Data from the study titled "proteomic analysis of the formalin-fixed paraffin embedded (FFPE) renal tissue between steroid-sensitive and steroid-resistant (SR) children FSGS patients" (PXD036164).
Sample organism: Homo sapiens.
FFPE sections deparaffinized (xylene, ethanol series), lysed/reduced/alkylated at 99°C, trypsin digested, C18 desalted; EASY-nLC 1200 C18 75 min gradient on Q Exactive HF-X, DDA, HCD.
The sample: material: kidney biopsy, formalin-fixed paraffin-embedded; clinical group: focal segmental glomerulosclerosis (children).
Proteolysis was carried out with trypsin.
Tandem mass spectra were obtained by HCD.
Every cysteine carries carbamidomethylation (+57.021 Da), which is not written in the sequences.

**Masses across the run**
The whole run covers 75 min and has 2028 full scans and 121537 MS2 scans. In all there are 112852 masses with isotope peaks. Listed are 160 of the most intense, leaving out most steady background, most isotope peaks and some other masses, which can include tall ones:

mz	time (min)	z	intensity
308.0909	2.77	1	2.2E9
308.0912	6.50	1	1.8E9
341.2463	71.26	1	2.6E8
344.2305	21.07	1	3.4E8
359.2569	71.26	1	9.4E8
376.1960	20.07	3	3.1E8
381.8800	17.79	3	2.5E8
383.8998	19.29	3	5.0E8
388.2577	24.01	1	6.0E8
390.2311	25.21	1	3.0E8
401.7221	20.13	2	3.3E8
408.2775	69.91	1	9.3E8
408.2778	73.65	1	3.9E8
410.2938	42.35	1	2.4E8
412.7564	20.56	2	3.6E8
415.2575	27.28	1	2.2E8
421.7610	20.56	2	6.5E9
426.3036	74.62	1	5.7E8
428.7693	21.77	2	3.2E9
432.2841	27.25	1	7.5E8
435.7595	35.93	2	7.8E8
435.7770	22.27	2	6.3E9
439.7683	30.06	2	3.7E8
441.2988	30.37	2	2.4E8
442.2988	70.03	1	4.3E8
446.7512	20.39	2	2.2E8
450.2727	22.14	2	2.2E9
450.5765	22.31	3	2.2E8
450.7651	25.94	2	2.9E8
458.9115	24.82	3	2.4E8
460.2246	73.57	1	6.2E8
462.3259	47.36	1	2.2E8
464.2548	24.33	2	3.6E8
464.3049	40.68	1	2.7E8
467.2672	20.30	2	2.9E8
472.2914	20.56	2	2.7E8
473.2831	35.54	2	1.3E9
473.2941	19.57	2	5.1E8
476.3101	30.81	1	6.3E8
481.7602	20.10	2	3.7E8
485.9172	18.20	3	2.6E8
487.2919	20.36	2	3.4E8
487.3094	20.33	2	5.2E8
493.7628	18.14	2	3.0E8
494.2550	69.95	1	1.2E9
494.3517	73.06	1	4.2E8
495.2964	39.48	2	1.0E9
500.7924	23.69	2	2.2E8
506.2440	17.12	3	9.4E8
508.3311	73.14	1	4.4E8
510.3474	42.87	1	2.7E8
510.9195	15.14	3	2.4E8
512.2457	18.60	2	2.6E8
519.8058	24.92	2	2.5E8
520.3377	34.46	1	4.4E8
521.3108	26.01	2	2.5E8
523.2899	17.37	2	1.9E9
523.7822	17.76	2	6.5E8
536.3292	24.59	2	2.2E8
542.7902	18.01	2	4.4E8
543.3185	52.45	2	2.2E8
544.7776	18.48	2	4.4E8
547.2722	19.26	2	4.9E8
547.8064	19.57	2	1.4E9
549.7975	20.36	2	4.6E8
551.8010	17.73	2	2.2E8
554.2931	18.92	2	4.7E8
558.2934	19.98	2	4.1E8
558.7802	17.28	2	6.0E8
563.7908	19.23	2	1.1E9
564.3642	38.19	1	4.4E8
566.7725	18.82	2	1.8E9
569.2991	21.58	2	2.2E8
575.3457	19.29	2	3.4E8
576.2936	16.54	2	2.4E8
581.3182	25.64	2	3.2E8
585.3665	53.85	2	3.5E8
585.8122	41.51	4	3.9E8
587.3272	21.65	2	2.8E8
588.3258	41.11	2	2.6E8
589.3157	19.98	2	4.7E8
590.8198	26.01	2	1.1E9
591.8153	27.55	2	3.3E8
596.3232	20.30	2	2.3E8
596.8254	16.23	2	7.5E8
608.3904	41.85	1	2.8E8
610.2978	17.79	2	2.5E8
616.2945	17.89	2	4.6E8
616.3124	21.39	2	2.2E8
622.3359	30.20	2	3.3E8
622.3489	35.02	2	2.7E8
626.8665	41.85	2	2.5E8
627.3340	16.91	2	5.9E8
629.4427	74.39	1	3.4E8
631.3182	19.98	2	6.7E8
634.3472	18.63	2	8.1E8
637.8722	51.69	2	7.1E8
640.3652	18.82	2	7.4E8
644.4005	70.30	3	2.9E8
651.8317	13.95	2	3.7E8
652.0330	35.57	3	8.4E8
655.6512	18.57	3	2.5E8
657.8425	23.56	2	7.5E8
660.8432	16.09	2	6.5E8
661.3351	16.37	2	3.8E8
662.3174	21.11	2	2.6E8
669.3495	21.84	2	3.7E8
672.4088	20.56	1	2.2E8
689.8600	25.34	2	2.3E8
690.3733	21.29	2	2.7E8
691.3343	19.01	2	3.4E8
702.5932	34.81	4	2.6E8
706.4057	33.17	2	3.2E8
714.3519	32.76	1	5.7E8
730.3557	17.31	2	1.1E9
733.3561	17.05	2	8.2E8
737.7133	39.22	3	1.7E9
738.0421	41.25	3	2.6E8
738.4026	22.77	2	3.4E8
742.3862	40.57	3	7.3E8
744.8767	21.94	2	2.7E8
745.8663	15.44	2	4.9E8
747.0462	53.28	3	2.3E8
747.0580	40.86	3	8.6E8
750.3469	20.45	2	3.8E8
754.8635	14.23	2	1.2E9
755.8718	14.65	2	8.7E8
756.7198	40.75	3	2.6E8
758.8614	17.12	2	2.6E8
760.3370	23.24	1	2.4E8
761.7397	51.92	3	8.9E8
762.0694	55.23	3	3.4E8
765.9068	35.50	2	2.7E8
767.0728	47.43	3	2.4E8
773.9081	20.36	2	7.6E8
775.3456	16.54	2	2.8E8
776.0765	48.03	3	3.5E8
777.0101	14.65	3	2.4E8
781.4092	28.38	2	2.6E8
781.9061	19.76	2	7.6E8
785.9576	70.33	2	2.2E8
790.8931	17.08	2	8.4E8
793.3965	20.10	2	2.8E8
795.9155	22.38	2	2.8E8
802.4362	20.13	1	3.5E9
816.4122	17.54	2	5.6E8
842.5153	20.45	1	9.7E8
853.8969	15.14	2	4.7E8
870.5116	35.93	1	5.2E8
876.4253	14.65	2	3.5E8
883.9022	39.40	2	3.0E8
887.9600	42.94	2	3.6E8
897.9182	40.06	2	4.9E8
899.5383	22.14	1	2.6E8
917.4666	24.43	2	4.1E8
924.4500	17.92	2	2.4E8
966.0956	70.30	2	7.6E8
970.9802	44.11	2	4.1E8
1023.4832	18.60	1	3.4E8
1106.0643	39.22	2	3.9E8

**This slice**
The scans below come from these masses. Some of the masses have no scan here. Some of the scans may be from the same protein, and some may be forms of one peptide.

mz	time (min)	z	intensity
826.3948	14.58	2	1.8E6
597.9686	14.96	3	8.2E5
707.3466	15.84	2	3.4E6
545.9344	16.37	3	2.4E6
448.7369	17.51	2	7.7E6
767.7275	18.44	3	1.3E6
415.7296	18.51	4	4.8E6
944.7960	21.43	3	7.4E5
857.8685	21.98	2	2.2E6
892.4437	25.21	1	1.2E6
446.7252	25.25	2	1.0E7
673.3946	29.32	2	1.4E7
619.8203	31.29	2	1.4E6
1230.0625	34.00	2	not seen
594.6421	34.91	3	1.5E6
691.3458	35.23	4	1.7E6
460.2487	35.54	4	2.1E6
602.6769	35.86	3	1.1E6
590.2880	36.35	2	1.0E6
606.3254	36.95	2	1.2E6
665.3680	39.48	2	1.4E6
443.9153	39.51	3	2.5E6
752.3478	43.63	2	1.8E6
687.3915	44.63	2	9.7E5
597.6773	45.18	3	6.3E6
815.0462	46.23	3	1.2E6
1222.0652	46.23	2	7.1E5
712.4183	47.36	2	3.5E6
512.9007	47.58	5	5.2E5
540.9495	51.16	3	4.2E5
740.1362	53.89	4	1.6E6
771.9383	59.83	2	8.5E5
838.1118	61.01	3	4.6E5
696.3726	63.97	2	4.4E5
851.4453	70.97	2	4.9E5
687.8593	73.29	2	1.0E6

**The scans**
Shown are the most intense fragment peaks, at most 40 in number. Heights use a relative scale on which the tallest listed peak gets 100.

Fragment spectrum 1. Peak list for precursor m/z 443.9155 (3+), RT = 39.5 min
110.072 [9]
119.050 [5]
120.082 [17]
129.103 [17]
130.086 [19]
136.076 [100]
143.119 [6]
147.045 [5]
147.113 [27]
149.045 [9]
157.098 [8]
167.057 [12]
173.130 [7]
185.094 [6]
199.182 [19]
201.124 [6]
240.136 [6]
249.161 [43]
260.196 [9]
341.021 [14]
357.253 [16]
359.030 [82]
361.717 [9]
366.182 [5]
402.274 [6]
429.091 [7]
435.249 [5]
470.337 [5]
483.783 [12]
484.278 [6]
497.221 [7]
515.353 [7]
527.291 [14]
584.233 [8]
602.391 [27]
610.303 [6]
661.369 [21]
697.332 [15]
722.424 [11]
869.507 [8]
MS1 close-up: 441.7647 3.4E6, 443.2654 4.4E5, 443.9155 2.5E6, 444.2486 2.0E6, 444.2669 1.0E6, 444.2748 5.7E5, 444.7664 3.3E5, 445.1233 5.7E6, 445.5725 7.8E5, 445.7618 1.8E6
Possible peptides: {"YISPFHDIPLK": 0.99}
Fragment assignments: imm. H 110.072, imm. F 120.082, y1-H2O 129.103, y1-NH3 130.086, imm. Y 136.076, y1 147.113, int(SP-CO) 157.098, int(IS-CO) 173.130, int(SP) 185.094, int(IS) 201.124, a2 249.161, y2 260.196, y3 357.253, y6++ 361.717, int(HDI) 366.182, y7++ 435.249, y4 470.337, y8++ 483.783, int(PFHD) 497.221, y9++ 527.291, int(PFHDI) 610.303, y6 722.424, y7 869.507

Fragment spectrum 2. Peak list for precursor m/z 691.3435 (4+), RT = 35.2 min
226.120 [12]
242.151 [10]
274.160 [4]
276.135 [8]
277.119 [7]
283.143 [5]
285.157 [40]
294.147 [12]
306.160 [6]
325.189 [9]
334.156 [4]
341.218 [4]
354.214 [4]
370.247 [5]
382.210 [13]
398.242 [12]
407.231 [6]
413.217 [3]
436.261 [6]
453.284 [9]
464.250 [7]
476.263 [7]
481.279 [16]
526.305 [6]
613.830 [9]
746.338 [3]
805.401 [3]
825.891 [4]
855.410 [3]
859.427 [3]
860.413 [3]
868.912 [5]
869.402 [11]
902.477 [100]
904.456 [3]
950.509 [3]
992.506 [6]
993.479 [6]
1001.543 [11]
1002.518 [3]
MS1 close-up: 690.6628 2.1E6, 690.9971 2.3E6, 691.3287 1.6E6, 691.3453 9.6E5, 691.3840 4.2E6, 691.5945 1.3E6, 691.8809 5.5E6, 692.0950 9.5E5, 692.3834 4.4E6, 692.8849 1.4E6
Possible peptides: not identified
Part of the spectrum fits: VGPQVPLSEPGFR (2+), giving b4 382.210, y4 476.263, b5 481.279, y8 902.477, y9 1001.543

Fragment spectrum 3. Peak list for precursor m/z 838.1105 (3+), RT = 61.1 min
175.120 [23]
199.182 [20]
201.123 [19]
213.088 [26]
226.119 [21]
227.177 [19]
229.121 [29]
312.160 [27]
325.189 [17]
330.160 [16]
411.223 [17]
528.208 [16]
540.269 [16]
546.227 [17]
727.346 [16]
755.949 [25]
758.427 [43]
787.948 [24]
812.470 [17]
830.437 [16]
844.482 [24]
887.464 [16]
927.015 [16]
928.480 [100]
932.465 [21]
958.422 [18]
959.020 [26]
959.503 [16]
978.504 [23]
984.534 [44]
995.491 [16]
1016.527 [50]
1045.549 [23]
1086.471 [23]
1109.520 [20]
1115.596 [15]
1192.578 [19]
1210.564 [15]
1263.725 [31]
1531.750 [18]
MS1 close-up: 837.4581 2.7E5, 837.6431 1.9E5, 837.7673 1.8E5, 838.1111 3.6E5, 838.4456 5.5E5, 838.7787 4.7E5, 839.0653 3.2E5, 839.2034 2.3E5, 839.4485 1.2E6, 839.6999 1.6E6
Possible peptides: {"ETVVEVPQVTWEDIGGLEDVK[Methyl]R": 0.20, "ETVVEVPQVTWEDIGGLE[Methyl]DVKR": 0.05, "something else": 0.75}
Fragment assignments, taking the likeliest candidate: y1 175.120, b2-H2O 213.088, b3-H2O 312.160, b3 330.160, b4-H2O 411.223, b5-H2O 540.269, y7-H2O 812.470, y16++ 928.480, y10 1115.596, y13 1531.750

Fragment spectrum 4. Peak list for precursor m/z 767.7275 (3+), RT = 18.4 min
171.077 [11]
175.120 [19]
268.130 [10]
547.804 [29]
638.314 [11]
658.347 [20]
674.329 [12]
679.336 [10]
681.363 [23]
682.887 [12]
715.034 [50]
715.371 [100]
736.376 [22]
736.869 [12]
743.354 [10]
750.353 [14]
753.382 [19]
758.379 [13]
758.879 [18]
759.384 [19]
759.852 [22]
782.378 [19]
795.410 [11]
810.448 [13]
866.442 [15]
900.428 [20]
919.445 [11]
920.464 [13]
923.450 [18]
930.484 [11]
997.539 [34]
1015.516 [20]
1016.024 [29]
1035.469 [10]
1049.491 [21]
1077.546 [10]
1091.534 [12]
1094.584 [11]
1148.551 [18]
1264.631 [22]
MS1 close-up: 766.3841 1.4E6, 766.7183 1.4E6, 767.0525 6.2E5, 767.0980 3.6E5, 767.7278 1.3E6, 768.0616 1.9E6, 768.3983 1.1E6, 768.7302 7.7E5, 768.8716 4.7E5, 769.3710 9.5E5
Possible peptides: {"TGP[Oxidation]P[Oxidation]GPSGISGPP[Oxidation]GPP[Oxidation]GPAGKEGLR": 0.35, "something else": 0.65}
Fragment assignments: y1 175.120, int(P[Oxidation]GP) 268.130, y11++ 547.804, y14++ 681.363, y23+++ 715.034, y23+++ isotope 715.371, y16++ 753.382, y8-NH3 810.448, y20++ 930.484, y10 997.539, y22++ 1015.516, y22++ isotope 1016.024, y24-H2O++ 1091.534, y11 1094.584

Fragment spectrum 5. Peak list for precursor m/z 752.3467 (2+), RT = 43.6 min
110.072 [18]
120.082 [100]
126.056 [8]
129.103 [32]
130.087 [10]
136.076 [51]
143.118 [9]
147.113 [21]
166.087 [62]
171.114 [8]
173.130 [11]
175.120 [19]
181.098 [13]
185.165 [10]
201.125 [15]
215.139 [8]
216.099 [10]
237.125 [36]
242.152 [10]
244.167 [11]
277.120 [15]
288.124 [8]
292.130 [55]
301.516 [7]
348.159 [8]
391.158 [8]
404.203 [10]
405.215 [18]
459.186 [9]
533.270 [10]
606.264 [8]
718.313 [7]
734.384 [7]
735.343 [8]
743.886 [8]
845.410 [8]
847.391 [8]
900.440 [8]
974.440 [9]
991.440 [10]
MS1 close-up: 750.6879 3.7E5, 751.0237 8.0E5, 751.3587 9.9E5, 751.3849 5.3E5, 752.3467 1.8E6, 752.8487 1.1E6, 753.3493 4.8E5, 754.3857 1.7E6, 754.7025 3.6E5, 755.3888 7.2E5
Possible peptides: {"YQLQSQENFEAF": 0.99}
Fragment assignments: imm. F 120.082, imm. Y 136.076, y1 166.087, int(QS) 216.099, y2 237.125, int(QL) 242.152, int(FE) 277.120, b2 292.130, y3-H2O 348.159, b3 405.215, int(SQEN) 459.186, b4 533.270

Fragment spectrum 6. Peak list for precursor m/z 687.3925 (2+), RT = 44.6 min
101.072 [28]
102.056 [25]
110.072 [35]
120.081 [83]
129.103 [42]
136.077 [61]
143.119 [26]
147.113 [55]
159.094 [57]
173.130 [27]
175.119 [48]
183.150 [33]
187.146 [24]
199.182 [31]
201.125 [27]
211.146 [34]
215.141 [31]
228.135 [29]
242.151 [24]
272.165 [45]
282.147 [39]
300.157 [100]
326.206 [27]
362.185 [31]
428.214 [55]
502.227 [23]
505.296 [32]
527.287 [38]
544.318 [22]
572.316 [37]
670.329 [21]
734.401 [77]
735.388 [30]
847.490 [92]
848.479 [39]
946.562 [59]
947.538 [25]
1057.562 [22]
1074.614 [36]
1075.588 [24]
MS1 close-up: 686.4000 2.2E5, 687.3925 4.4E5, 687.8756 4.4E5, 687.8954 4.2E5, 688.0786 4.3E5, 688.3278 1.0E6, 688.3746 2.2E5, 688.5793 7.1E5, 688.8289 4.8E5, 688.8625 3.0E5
Possible peptides: {"[Formyl]-GTIQVITQGTSLK": 0.85, "something else": 0.15}
Fragment assignments: imm. Q 101.072, y1-H2O 129.103, y1 147.113, a3 272.165, b3-H2O 282.147, b3 300.157, b4 428.214, y5 505.296, b5 527.287, y7 734.401, y8 847.490, y9 946.562, y10 1074.614

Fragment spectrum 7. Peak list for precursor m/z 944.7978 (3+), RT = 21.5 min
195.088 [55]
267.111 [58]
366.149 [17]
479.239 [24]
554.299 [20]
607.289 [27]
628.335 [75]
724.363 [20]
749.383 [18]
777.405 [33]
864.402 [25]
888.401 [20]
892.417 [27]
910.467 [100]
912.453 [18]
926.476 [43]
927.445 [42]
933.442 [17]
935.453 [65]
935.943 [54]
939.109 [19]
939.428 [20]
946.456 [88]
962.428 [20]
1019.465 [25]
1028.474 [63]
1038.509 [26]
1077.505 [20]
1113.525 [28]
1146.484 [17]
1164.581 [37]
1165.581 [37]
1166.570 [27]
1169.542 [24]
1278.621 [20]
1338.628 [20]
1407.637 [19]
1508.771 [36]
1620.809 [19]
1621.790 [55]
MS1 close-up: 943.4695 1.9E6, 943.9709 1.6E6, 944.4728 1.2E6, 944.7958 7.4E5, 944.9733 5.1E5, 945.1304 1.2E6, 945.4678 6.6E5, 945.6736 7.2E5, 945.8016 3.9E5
Possible peptides: no peptide assigned

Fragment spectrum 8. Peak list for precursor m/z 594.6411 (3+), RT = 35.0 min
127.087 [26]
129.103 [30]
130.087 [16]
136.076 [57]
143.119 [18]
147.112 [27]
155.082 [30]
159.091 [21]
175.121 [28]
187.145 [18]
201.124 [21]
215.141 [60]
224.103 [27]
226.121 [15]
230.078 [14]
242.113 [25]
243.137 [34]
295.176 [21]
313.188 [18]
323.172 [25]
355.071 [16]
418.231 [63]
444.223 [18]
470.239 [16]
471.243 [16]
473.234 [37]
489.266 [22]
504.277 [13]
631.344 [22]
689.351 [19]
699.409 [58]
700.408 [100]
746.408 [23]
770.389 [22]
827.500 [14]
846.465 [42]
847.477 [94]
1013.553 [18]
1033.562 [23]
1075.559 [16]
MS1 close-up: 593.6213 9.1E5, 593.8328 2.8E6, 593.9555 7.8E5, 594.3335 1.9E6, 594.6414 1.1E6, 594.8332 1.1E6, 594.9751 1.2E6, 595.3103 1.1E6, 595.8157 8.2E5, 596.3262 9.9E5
Possible peptides: {"IEYDTFGELK[Methyl]VPNDK": 0.25, "something else": 0.75}
Fragment assignments: y1-H2O 129.103, y1-NH3 130.087, imm. Y 136.076, y1 147.112, a2 215.141, b2 243.137, y4 473.234, y11++ 631.344, y13++ 770.389, y7 827.500, y9 1013.553

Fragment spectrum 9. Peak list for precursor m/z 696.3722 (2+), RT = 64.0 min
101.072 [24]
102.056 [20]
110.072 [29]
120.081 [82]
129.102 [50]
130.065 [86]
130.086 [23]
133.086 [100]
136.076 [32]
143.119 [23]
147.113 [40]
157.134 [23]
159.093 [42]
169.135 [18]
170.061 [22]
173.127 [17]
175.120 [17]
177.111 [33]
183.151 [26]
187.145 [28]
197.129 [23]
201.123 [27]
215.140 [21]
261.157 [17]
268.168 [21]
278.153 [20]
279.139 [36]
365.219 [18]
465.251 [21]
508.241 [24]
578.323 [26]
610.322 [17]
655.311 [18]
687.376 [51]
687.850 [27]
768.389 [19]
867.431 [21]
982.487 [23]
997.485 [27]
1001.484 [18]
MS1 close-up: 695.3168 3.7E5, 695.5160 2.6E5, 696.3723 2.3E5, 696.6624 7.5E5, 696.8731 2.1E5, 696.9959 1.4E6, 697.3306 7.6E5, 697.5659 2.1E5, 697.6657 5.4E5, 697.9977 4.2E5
Possible peptides: {"QPALDVLYDVMK": 0.90}
Fragment assignments: a1 101.072, y1-H2O 129.102, y1-NH3 130.086, imm. Y 136.076, y1 147.113, y2 278.153, b5-NH3 508.241, y5 655.311, precursor-NH3++ 687.850, y6 768.389, y8 982.487

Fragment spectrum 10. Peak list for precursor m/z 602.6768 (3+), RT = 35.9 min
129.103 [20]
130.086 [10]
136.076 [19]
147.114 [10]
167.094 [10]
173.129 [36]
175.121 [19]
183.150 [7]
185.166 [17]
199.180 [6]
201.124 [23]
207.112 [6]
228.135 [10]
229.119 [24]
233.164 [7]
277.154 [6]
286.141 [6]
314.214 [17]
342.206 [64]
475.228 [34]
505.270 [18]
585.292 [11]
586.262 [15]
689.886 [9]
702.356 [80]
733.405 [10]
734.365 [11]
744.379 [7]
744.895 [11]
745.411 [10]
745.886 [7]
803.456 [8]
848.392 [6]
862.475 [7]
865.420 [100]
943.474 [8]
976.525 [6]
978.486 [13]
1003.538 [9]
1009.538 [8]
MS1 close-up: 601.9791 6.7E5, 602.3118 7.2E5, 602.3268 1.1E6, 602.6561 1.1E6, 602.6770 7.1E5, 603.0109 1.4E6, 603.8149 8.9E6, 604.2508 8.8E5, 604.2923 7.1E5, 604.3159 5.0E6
Possible peptides: {"TVVQLEGDNK[Methyl]LVTTFK": 0.25, "TVVQLE[Methyl]GDNKLVTTFK": 0.05, "TVVQLEGD[Methyl]NKLVTTFK": 0.05, "something else": 0.65}
Fragment assignments, taking the likeliest candidate: y1-H2O 129.103, y1-NH3 130.086, y1 147.114, a2 173.129, b2 201.124, y2-NH3 277.154, y12++ 689.886, y13-H2O++ 744.895, y13-NH3++ 745.411, y14++ 803.456

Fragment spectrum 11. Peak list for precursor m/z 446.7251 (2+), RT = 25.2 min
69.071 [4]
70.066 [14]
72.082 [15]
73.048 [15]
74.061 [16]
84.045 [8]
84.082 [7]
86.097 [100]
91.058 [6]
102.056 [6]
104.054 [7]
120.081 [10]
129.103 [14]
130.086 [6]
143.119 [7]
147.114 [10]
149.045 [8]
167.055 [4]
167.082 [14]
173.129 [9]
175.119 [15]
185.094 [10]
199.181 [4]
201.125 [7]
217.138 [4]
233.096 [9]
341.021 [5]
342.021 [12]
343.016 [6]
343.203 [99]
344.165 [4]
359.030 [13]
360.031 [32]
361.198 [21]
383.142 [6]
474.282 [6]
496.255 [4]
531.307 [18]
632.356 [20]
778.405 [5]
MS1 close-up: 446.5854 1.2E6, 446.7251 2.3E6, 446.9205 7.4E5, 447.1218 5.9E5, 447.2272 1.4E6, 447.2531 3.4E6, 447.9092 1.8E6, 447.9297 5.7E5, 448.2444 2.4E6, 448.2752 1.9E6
Possible peptides: {"EMTGIWR": 0.90, "EMTGLWR": 0.10}
Fragment assignments, taking the likeliest candidate: imm. T 74.061, imm. E-H2O 84.045, imm. L/I 86.097, a1 102.056, imm. M 104.054, y1 175.119, a2 233.096, y2 361.198, y3 474.282, y4 531.307, y5 632.356

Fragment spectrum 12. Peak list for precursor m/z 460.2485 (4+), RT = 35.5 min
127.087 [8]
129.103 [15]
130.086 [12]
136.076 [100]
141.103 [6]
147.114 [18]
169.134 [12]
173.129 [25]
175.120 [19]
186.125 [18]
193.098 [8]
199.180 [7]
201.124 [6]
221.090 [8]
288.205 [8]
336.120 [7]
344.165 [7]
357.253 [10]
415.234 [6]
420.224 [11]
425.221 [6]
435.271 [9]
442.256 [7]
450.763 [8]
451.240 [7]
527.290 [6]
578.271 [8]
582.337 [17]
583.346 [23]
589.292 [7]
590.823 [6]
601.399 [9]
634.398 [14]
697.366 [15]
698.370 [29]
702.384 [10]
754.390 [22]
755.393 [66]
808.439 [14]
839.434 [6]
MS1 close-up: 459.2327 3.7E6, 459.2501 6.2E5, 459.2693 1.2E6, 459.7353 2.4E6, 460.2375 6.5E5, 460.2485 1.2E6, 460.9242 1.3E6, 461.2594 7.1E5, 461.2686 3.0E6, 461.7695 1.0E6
Compared with scan 1, the neutral mass is about 508.24 Da heavier. Recurring here: that scan's y1, y3 and y9++.
Possible peptides: {"NVTGHYISPFHDIPLK": 0.60, "something else": 0.40}
Fragment assignments: y1-H2O 129.103, y1-NH3 130.086, imm. Y 136.076, y1 147.114, a2 186.125, y3 357.253, y9++ 527.290
Likely interfering peptide: YGDFFIR (2+), giving y1 175.120, b2 221.090, y2 288.205, b3 336.120, y3 435.271, y4 582.337, y5 697.366, y6 754.390

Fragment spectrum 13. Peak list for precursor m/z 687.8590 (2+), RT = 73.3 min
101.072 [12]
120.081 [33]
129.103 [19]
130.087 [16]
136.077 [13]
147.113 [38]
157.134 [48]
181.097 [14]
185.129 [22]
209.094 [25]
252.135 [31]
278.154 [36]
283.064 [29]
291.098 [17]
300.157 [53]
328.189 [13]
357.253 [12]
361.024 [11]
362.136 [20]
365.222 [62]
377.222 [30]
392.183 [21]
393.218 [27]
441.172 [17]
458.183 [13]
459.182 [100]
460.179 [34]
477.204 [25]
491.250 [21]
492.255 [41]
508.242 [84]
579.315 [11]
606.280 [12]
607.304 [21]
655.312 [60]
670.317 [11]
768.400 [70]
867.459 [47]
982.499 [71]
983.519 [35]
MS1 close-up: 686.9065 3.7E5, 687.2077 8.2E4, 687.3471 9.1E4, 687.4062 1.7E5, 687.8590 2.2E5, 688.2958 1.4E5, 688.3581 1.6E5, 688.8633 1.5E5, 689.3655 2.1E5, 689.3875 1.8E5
Relative to scan 9, the neutral mass is about 17.03 Da lighter. The peaks in common include scan 9's y1, y2, y5, y6 and y8.
Possible peptides: {"[Gln->pyro-Glu]-QPALDVLYDVMK": 0.99}
Fragment assignments: imm. Q 101.072, y1-H2O 129.103, y1-NH3 130.087, imm. Y 136.077, y1 147.113, int(AL-CO) 157.134, a2 181.097, int(AL) 185.129, b2 209.094, a3 252.135, y2 278.154, int(ALD) 300.157, int(LDV) 328.189, a4 365.222, y3 377.222, int(LYD) 392.183, b4 393.218, int(DVLY) 491.250, y4 492.255, b5 508.242, a6 579.315, b6 607.304, y5 655.312, y6 768.400, y7 867.459, y8 982.499

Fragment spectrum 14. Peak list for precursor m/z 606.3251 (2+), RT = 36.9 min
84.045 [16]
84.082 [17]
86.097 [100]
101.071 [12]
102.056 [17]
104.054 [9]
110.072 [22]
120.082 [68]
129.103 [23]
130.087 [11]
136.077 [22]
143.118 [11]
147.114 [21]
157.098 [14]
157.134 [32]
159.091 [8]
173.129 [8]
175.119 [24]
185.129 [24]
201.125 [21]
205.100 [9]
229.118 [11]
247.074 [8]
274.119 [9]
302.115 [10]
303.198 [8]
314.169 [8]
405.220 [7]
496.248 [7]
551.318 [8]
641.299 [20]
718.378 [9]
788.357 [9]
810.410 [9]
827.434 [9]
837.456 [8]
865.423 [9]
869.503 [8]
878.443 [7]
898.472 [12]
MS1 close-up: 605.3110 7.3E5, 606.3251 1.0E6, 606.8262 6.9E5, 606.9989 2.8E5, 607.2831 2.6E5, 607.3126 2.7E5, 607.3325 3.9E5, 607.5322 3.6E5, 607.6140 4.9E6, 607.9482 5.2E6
Possible peptides: {"ALEAFETFK[Formyl]K": 0.90}
Fragment assignments: imm. E-H2O 84.045, imm. K-NH3 84.082, imm. L/I 86.097, imm. E 102.056, imm. F 120.082, y1-H2O 129.103, y1-NH3 130.087, y1 147.114, a2 157.134, b2 185.129, y2 303.198, b3 314.169, y6-H2O++ 405.220, y4 551.318, y6-NH3 810.410, y6 827.434, y7 898.472

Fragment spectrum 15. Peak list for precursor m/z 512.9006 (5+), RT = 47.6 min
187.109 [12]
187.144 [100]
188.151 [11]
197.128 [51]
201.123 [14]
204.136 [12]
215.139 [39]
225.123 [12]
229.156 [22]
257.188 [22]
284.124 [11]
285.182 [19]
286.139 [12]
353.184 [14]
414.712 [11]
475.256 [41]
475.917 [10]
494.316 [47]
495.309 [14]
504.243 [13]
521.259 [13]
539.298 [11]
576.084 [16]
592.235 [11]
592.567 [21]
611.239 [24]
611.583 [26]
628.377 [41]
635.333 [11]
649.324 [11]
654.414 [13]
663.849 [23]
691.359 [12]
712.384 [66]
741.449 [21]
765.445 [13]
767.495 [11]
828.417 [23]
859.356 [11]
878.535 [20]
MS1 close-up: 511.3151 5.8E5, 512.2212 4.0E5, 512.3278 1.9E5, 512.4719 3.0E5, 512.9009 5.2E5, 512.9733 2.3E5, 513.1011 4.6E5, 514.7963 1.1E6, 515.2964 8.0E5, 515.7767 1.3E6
Possible peptides: {"EIQTAVRLLLPGELAKHAVSEGTK": 0.90}
Fragment assignments: a2 215.139, b2-H2O 225.123, int(PGE) 284.124, b3-H2O 353.184, y8++ 414.712, y14+++ 475.256, y5 521.259, y12++ 635.333, y13++ 663.849, y7 691.359, y14++ 712.384, y8 828.417

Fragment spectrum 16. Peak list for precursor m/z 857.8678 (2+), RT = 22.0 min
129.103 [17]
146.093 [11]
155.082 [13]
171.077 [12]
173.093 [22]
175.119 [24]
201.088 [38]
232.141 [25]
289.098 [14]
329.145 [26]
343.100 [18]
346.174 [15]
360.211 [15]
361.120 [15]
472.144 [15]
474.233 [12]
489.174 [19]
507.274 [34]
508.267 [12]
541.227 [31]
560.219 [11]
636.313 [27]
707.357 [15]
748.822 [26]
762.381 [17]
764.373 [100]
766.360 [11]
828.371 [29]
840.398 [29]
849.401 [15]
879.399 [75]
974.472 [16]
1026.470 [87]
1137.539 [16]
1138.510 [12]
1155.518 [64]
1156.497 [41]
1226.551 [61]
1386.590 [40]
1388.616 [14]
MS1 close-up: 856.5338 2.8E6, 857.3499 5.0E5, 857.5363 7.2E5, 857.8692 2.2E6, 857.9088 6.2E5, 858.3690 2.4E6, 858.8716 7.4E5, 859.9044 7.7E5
Possible peptides: {"AEQCAEFDGAEFQGR": 0.99}
Fragment assignments: a2 173.093, y1 175.119, b2 201.088, y2 232.141, int(QC) 289.098, b3 329.145, int(CAE) 361.120, b4-NH3 472.144, b4 489.174, y4 507.274, b5 560.219, y5 636.313, y6 707.357, y13-H2O++ 748.822, y7 764.373, y8 879.399, y9 1026.470, y10 1155.518, y11 1226.551, y12 1386.590

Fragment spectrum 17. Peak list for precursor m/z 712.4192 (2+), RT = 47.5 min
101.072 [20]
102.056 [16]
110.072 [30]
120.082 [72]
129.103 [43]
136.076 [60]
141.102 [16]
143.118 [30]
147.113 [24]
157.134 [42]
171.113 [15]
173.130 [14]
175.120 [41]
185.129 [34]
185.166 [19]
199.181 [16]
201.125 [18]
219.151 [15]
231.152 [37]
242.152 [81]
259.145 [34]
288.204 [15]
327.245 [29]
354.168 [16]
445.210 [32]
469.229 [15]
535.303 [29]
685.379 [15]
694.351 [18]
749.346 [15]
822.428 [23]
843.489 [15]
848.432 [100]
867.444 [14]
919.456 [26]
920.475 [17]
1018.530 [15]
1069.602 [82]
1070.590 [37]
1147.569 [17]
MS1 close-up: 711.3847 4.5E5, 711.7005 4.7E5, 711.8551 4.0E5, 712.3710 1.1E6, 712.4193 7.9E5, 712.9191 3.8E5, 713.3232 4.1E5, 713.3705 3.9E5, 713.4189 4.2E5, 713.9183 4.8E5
Possible peptides: {"AIGLPEELIQK[Formyl]GK": 0.30, "something else": 0.70}
Fragment assignments: imm. Q 101.072, imm. E 102.056, y1-H2O 129.103, y1 147.113, a2 157.134, b2 185.129, b3 242.152, int(LPEE) 469.229, y9++ 535.303, y7 843.489, y9 1069.602

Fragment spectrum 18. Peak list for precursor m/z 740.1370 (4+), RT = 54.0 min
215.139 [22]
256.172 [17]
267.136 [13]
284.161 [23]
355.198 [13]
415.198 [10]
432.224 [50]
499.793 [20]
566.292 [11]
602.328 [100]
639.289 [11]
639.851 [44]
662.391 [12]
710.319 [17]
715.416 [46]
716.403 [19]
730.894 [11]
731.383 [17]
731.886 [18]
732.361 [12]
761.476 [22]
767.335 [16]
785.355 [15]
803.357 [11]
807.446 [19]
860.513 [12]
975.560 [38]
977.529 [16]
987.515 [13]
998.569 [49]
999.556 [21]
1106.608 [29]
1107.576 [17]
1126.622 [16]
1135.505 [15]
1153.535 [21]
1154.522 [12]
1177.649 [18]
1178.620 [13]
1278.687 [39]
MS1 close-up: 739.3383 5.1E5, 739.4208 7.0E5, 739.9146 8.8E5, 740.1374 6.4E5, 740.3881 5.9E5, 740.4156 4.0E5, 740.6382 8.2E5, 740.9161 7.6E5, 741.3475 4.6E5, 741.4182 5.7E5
Possible peptides: {"GPSGEAGTAGPP[Oxidation]GTP[Oxidation]GPQGLLGAP[Oxidation]GILGLP[Oxidation]GSR": 0.35, "something else": 0.65}
Fragment assignments: int(P[Oxidation]GI) 284.161, int(LGAP[Oxidation]) 355.198, y4-NH3 415.198, y4 432.224, y10++ 499.793, y6 602.328, b8-H2O 639.289, b9-H2O 710.319, y7 715.416, b10-H2O 767.335, b10 785.355, y10 998.569, y24-H2O++ 1106.608, y12 1126.622, b14-H2O 1135.505, b14 1153.535

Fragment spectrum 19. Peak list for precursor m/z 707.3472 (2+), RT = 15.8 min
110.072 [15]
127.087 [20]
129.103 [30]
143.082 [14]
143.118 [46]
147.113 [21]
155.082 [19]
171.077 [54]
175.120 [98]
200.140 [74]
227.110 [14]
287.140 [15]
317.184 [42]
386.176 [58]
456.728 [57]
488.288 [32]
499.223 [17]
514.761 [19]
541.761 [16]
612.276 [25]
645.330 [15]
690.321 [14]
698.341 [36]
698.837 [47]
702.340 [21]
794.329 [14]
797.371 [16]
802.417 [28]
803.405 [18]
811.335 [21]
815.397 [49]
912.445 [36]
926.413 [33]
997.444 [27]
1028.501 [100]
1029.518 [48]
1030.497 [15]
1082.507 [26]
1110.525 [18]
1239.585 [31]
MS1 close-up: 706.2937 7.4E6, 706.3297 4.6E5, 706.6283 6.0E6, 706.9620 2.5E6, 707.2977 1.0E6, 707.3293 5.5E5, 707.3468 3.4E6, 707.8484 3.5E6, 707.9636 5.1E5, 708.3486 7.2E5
Possible peptides: {"[Formyl]-NSRPEANEALER": 0.50, "NS[Formyl]RPEANEALER": 0.20, "something else": 0.30}
Fragment assignments, taking the likeliest candidate: y1 175.120, y2-NH3 287.140, b3 386.176, y4 488.288, b9++ 499.223, y9++ 514.761, b5 612.276, precursor-H2O++ 698.341, precursor-NH3++ 698.837, b7 797.371, y7 802.417, b8 926.413, b9 997.444, y9 1028.501, b10 1110.525, b11 1239.585

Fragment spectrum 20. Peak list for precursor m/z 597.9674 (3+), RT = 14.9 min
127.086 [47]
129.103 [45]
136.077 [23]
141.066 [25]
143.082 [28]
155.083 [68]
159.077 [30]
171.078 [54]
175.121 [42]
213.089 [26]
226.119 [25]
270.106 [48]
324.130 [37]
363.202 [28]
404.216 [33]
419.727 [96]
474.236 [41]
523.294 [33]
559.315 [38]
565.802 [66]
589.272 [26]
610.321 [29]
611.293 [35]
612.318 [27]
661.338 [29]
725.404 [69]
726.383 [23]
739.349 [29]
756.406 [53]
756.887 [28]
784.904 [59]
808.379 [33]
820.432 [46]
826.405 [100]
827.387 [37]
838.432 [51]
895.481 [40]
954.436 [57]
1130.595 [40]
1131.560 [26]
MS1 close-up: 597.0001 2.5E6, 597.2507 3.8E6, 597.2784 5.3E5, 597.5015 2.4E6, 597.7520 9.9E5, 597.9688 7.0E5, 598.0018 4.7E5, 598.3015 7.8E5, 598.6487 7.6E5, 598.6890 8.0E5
Possible peptides: {"RGPNGEAGSAGP[Oxidation]P[Oxidation]GPP[Oxidation]GLR": 0.35, "something else": 0.65}
Fragment assignments: y1 175.121, y7++ 363.202, y8++ 419.727, b6 611.293, y7 725.404, b8 739.349, b9-H2O 808.379, y8 838.432, y9 895.481, b11 954.436

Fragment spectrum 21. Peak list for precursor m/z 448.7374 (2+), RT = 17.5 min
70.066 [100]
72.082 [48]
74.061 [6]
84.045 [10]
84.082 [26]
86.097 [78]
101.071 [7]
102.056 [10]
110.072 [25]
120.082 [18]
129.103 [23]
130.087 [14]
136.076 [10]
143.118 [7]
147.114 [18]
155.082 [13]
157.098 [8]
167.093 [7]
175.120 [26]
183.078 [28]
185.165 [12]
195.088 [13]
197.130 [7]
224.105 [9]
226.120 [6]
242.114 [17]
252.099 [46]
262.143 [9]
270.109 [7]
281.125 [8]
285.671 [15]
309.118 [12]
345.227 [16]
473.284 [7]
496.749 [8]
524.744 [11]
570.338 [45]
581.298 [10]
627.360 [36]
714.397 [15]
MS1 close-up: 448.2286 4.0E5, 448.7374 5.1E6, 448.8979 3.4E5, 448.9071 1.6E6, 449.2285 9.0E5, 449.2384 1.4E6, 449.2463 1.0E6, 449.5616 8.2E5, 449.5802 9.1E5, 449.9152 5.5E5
Possible peptides: {"[Formyl]-GPSGPQGIR": 0.90}
Fragment assignments: imm. P 70.066, imm. Q-NH3 84.045, imm. L/I 86.097, imm. Q 101.071, a2 155.082, y1 175.120, b2 183.078, int(PQ) 226.120, a3 242.114, b3-H2O 252.099, b3 270.109, y5++ 285.671, b4-H2O 309.118, y3 345.227, y4 473.284, y5 570.338, y6 627.360, y7 714.397

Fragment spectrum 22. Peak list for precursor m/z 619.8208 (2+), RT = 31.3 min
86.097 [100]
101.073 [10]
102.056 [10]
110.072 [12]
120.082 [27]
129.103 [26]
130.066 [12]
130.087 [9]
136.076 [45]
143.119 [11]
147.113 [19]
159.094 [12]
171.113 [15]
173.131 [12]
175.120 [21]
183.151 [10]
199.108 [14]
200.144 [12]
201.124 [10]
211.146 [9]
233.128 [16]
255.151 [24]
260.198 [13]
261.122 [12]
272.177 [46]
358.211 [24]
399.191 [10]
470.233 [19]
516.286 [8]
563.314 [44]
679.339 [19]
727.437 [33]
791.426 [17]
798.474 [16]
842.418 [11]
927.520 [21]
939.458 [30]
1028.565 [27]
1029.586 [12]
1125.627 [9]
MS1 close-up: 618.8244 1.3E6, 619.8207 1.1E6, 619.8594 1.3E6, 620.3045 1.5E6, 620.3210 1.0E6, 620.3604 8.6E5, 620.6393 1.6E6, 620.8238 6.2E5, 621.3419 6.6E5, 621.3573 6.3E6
Possible peptides: {"WLPYYSAPNK": 0.99}
Fragment assignments: imm. L/I 86.097, y1-H2O 129.103, y1-NH3 130.087, imm. Y 136.076, y1 147.113, imm. W 159.094, int(LP-CO) 183.151, int(LP) 211.146, int(PY-CO) 233.128, int(PY) 261.122, a2 272.177, y3 358.211, y8++ 470.233, y5 516.286, y6 679.339, y7 842.418, y8 939.458

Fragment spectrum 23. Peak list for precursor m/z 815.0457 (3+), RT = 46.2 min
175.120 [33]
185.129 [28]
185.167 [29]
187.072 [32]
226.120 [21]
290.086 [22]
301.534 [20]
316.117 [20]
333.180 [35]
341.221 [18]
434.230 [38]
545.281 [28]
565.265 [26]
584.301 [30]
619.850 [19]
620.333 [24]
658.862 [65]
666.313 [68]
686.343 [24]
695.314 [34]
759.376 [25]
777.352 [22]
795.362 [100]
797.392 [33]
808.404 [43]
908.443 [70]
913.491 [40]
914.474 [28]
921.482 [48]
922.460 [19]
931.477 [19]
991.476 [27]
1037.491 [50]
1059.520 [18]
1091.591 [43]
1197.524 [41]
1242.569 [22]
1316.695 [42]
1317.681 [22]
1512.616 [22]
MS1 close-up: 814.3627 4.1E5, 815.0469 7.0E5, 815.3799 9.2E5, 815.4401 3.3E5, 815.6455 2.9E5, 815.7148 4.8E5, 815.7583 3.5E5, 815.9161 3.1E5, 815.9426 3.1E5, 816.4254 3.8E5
Possible peptides: {"VIQNEFTVGEECELETMTGEK": 0.99}
Fragment assignments: a2 185.167, int(GE) 187.072, int(GEE) 316.117, y3 333.180, b3 341.221, y4 434.230, y5 565.265, b5 584.301, y6 666.313, y7-H2O 777.352, y7 795.362, y8 908.443, b8-H2O 913.491, b8-NH3 914.474, b8 931.477, y9 1037.491, y10 1197.524, y13 1512.616

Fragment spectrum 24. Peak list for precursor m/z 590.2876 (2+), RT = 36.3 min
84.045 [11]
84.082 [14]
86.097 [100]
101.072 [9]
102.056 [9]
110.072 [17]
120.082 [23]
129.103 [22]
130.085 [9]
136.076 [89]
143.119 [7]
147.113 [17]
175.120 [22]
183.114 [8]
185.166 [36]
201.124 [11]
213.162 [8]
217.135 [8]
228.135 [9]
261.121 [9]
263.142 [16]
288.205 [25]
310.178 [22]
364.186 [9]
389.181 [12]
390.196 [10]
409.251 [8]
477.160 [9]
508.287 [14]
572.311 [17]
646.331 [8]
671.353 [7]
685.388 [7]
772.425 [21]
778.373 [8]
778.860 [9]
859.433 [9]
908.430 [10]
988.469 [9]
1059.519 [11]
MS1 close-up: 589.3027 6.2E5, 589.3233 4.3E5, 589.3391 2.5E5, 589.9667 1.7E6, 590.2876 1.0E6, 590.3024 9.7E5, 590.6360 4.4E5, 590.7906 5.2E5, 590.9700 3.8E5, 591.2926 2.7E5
Possible peptides: {"[Formyl]-ESYSIYVYK": 0.75, "ES[Formyl]YSIYVYK": 0.05, "something else": 0.20}
Fragment assignments, taking the likeliest candidate: imm. E-H2O 84.045, imm. K-NH3 84.082, imm. L/I 86.097, imm. E 102.056, y1-H2O 129.103, y1-NH3 130.085, imm. Y 136.076, y1 147.113, int(SI-H2O) 183.114, int(SI) 201.124, int(YV) 263.142, y2 310.178, int(YSI) 364.186, y3 409.251, b4-H2O 477.160, y4 572.311, y5 685.388, y6 772.425

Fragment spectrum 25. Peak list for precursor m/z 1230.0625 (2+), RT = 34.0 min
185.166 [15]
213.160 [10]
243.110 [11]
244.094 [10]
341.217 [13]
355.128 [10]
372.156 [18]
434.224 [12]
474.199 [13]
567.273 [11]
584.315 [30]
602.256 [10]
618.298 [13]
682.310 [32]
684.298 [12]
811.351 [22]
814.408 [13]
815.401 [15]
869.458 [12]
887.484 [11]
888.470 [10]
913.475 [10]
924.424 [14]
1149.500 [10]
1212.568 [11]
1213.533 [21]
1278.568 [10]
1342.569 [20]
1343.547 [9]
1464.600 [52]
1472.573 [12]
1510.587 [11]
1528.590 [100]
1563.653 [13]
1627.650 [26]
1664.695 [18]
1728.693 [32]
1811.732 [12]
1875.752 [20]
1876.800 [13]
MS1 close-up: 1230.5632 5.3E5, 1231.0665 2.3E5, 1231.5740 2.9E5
Against scan 23, the neutral mass is about 16.00 Da heavier. Recurring here: that scan's b3, b5 and y4. Shifted by that mass: scan 23's y6 to 682.310, y7 to 811.351, y8 to 924.424, y13 to 1528.590.
Possible peptides: {"VIQNEFTVGEECELETM[Oxidation]TGEK": 0.90}
Fragment assignments: a2 185.166, b2 213.160, int(QN) 243.110, int(NE) 244.094, b3 341.217, y4 434.224, b5-NH3 567.273, b5 584.315, y6 682.310, y7 811.351, b7-H2O 814.408, b7-NH3 815.401, b8-H2O 913.475, y8 924.424, y11 1342.569, y13-H2O 1510.587, y13 1528.590

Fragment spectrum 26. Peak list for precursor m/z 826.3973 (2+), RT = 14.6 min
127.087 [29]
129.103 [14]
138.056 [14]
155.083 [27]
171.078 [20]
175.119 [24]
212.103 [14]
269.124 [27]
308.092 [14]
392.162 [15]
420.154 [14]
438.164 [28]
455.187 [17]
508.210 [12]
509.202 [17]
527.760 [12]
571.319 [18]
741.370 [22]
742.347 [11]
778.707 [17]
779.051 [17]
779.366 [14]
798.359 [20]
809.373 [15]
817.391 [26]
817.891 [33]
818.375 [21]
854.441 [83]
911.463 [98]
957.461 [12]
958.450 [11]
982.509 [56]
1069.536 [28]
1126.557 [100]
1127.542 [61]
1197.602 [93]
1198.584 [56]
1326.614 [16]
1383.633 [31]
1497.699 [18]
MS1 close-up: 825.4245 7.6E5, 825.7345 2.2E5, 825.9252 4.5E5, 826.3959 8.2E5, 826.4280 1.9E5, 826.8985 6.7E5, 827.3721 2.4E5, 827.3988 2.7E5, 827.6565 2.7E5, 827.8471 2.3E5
Possible peptides: {"GPNGEAGSAGP[Oxidation]P[Oxidation]GP[Oxidation]P[Oxidation]GLR": 0.75, "something else": 0.25}
Fragment assignments: a2 127.087, b2 155.083, int(GP[Oxidation]) 171.078, y1 175.119, int(PN) 212.103, b3 269.124, b5-NH3 438.164, b5 455.187, b6-H2O 508.210, b6-NH3 509.202, y5 571.319, precursor-H2O++ 817.391, precursor-H2O++ isotope 817.891, y8 854.441, y9 911.463, y10 982.509, y11 1069.536, y12 1126.557, y13 1197.602, y14 1326.614, y15 1383.633, y16 1497.699

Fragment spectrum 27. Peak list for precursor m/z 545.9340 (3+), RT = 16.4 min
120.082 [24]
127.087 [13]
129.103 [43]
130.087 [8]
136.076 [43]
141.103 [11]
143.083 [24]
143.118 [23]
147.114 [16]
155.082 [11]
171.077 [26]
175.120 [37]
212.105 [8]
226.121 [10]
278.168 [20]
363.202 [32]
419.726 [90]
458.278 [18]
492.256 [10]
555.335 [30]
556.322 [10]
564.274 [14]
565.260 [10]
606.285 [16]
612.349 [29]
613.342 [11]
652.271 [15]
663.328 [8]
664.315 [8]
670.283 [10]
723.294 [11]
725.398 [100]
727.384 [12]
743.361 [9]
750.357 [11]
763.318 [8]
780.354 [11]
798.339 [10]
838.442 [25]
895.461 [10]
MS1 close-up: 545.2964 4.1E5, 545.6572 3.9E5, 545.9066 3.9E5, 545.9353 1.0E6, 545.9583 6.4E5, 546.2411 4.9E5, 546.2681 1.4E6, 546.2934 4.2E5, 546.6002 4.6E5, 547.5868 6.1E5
Possible peptides: {"GPNGEAGSAGP[Oxidation]P[Oxidation]GPP[Oxidation]GLR": 0.75, "something else": 0.25}
Fragment assignments: a2 127.087, int(GP[Oxidation]-CO) 143.083, b2 155.082, int(GP[Oxidation]) 171.077, y1 175.120, int(PN) 212.105, y5++ 278.168, y7++ 363.202, y8++ 419.726, y4 458.278, y5 555.335, y6 612.349, b8-H2O 652.271, b8 670.283, y7 725.398, b10 798.339, y8 838.442, y9 895.461

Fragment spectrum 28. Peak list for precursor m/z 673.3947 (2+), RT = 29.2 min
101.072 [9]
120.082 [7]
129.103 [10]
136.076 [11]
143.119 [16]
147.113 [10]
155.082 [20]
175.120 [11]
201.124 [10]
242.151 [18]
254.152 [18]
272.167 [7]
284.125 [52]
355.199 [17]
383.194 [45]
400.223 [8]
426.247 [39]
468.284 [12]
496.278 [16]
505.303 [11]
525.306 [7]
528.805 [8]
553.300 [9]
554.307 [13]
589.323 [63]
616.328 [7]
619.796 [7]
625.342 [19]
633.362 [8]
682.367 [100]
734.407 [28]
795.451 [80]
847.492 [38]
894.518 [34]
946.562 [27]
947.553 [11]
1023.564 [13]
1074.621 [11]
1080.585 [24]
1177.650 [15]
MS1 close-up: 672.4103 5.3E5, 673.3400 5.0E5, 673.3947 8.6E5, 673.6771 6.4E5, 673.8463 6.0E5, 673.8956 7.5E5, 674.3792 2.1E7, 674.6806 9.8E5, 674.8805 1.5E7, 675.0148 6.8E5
Relative to scan 6, the neutral mass is about 28.00 Da lighter. Shared peaks include that scan's y1, y5, y7, y8, y9 and y10. Shifted by that mass: scan 6's b3 to 272.167, b4 to 400.223.
Possible peptides: {"GTIQVITQGTSLK": 0.99}
Fragment assignments: imm. Q 101.072, y1-H2O 129.103, y1 147.113, b3-H2O 254.152, b3 272.167, b4-NH3 383.194, b4 400.223, y5 505.303, y10-H2O++ 528.805, y6-NH3 616.328, y6 633.362, y7 734.407, y8 847.492, y9 946.562, y10 1074.621
Likely interfering peptide: GLPGEVLGAQPGPR (2+), giving y1 175.120, y4 426.247, b6 553.300, y5 554.307, y6 625.342, y7 682.367, y8 795.451, y9 894.518, y10 1023.564, y11 1080.585

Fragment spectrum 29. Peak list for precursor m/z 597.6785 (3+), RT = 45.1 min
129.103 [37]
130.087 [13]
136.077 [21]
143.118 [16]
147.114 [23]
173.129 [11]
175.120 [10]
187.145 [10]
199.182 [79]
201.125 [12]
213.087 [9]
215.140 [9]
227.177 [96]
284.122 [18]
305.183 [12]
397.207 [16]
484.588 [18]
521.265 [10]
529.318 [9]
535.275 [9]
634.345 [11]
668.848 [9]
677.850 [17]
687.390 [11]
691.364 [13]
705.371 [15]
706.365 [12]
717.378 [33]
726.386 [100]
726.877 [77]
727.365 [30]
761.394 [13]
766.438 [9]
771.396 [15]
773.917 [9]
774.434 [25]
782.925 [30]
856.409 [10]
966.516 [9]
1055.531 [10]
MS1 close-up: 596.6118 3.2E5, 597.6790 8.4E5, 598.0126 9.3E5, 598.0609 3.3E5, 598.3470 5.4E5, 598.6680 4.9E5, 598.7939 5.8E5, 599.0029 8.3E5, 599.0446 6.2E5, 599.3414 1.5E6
Possible peptides: {"LLLPGELAK[Formyl]HAVSEGTK": 0.65, "something else": 0.35}
Fragment assignments: y1-H2O 129.103, y1-NH3 130.087, y1 147.114, a2 199.182, b2 227.177, y3 305.183, int(LPGE) 397.207, y14+++ 484.588, y5 521.265, y13-H2O++ 668.848, y13++ 677.850, y7 691.364, y14-H2O++ 717.378, y14++ 726.386, y15-H2O++ 773.917, y15++ 782.925, y9-H2O 966.516

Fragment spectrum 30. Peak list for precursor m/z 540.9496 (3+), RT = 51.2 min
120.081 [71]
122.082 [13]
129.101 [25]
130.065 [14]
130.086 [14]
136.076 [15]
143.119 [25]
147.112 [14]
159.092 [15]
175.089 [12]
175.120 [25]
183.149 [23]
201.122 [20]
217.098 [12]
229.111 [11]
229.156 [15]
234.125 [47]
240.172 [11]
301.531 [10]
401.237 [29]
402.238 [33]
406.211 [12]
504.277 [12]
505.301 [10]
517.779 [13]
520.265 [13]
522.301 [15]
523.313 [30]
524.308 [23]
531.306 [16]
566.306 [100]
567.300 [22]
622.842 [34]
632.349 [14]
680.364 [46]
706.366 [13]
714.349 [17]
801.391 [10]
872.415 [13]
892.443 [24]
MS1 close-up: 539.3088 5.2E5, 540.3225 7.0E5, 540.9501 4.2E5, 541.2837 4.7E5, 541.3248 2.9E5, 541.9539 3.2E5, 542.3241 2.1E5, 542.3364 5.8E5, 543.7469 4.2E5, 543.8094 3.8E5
Against scan 11, the neutral mass is about 728.39 Da heavier. Recurring here: that scan's y1, y4 and y5.
Possible peptides: {"NFDIPK[Methyl]EMTGIWR": 0.90}
Fragment assignments: imm. F 120.081, imm. W 159.092, y1 175.120, a2 234.125, int(PK[Methyl]) 240.172, y8++ 517.779, y4 531.306, y9++ 566.306, y10++ 622.842, y5 632.349, y11++ 680.364, y7 892.443

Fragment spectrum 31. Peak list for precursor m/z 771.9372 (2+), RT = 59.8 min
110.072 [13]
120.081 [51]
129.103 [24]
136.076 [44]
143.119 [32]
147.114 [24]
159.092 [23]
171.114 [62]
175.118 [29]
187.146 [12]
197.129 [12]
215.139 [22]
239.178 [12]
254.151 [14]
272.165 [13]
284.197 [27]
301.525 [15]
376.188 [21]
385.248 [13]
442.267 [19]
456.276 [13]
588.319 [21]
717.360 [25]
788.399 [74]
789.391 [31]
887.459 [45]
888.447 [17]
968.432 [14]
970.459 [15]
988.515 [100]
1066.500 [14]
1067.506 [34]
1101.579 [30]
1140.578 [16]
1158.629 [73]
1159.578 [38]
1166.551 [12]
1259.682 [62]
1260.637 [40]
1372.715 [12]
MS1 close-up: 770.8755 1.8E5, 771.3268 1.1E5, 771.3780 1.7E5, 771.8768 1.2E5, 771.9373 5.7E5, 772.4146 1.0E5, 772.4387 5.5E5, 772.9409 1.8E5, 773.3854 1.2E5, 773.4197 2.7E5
Possible peptides: {"AVLTGLVEVGEVSNR": 0.99}
Fragment assignments: a2 143.119, b2 171.114, y1 175.118, int(LT-CO) 187.146, int(LT-H2O) 197.129, int(LT) 215.139, b3 284.197, y3 376.188, b4 385.248, b5 442.267, y9 988.515, y10 1101.579, y11-H2O 1140.578, y11 1158.629, y12 1259.682

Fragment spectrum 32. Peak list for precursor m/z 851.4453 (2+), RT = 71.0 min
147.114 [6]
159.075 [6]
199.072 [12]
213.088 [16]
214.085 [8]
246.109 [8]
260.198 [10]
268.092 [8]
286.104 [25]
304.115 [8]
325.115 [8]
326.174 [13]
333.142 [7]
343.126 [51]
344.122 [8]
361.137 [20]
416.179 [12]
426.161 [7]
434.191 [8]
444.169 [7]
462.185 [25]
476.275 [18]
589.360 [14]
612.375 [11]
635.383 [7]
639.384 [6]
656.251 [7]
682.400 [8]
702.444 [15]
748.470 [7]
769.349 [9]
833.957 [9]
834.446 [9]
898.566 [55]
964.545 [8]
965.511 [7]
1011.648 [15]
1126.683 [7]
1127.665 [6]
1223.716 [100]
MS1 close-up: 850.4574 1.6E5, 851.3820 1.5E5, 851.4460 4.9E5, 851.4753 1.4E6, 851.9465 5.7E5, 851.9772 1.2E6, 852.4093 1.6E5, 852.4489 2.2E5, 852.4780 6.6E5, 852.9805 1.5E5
Possible peptides: {"SSLLRETESKSSSYK": 0.25, "something else": 0.75}
Fragment assignments: y1 147.114

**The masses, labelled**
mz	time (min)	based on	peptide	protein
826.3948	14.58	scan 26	GPNGEAGSAGP[Oxidation]P[Oxidation]GP[Oxidation]P[Oxidation]GLR (uncertain)	COL1A2, if the peptide is right
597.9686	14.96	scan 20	RGPNGEAGSAGP[Oxidation]P[Oxidation]GPP[Oxidation]GLR (only a guess)	COL1A2, if the peptide is right
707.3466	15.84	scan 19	[Formyl]-NSRPEANEALER (uncertain)	CLIC4, if the peptide is right
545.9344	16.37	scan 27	GPNGEAGSAGP[Oxidation]P[Oxidation]GPP[Oxidation]GLR (uncertain)	COL1A2, if the peptide is right
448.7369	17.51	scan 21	[Formyl]-GPSGPQGIR	COL1A2
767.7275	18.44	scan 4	TGP[Oxidation]P[Oxidation]GPSGISGPP[Oxidation]GPP[Oxidation]GPAGKEGLR (only a guess)	COL1A2, if the peptide is right
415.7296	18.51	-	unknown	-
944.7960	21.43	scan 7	unknown	-
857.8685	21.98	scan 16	AEQCAEFDGAEFQGR	PAPLN
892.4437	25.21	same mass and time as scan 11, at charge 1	EMTGIWR	CLIC4 (or a close relative)
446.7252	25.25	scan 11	EMTGIWR	CLIC4 (or a close relative)
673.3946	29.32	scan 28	GTIQVITQGTSLK	PHGDH
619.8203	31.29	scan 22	WLPYYSAPNK	PAPLN
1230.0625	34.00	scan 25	VIQNEFTVGEECELETM[Oxidation]TGEK	FABP1 (or a close relative)
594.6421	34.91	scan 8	IEYDTFGELK[Methyl]VPNDK (only a guess)	FH, if the peptide is right
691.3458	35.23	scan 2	unknown	-
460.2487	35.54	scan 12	NVTGHYISPFHDIPLK (uncertain)	PPA2, if the peptide is right
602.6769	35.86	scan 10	TVVQLEGDNK[Methyl]LVTTFK (only a guess)	FABP1 (or a close relative), if the peptide is right
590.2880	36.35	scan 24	[Formyl]-ESYSIYVYK (site uncertain)	H2BC11 (or a close relative)
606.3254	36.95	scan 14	ALEAFETFK[Formyl]K	SORD
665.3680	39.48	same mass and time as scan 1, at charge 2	YISPFHDIPLK	PPA2
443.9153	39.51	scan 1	YISPFHDIPLK	PPA2
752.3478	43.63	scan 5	YQLQSQENFEAF	FABP1
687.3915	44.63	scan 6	[Formyl]-GTIQVITQGTSLK	PHGDH
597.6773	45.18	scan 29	LLLPGELAK[Formyl]HAVSEGTK (uncertain)	H2BC11 (or a close relative), if the peptide is right
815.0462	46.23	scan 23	VIQNEFTVGEECELETMTGEK	FABP1 (or a close relative)
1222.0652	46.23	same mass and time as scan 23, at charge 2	VIQNEFTVGEECELETMTGEK	FABP1 (or a close relative)
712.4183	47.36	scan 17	AIGLPEELIQK[Formyl]GK (only a guess)	FABP1, if the peptide is right
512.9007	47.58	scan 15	EIQTAVRLLLPGELAKHAVSEGTK	H2BC11 (or a close relative)
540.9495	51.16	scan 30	NFDIPK[Methyl]EMTGIWR	CLIC4
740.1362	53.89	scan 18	GPSGEAGTAGPP[Oxidation]GTP[Oxidation]GPQGLLGAP[Oxidation]GILGLP[Oxidation]GSR (only a guess)	COL1A2, if the peptide is right
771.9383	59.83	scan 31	AVLTGLVEVGEVSNR	LRBA
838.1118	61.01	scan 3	ETVVEVPQVTWEDIGGLEDVK[Methyl]R (only a guess)	VCP, if the peptide is right
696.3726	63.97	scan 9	QPALDVLYDVMK	EIF3A
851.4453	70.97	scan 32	SSLLRETESKSSSYK (only a guess)	-
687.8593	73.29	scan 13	[Gln->pyro-Glu]-QPALDVLYDVMK	EIF3A

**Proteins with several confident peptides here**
- Scans 5, 23 and 25: 2 peptides of Fatty acid-binding protein, liver (FABP1, P07148). These scans cover residues 7-18 and 58-78 of its 127 residues. 1 of the peptides could also come from a close relative. Scans 10 and 17 may belong here too.
- Scans 11 and 30: 2 peptides of Chloride intracellular channel protein 4 (CLIC4, Q9Y696). These scans cover residues 207-219 of its 253 residues. 1 of the peptides could also come from a close relative. Scan 19 may belong here too.
- Scans 15 and 24: 2 peptides of Histone H2B type 1-J (H2BC11, P06899). These scans cover residues 36-44 and 94-117 of its 126 residues. Each could also come from a close relative. Scan 29 may belong here too.
- Scans 16 and 22: 2 peptides of Papilin (PAPLN, O95428). These scans cover residues 88-102 and 106-115 of its 1278 residues.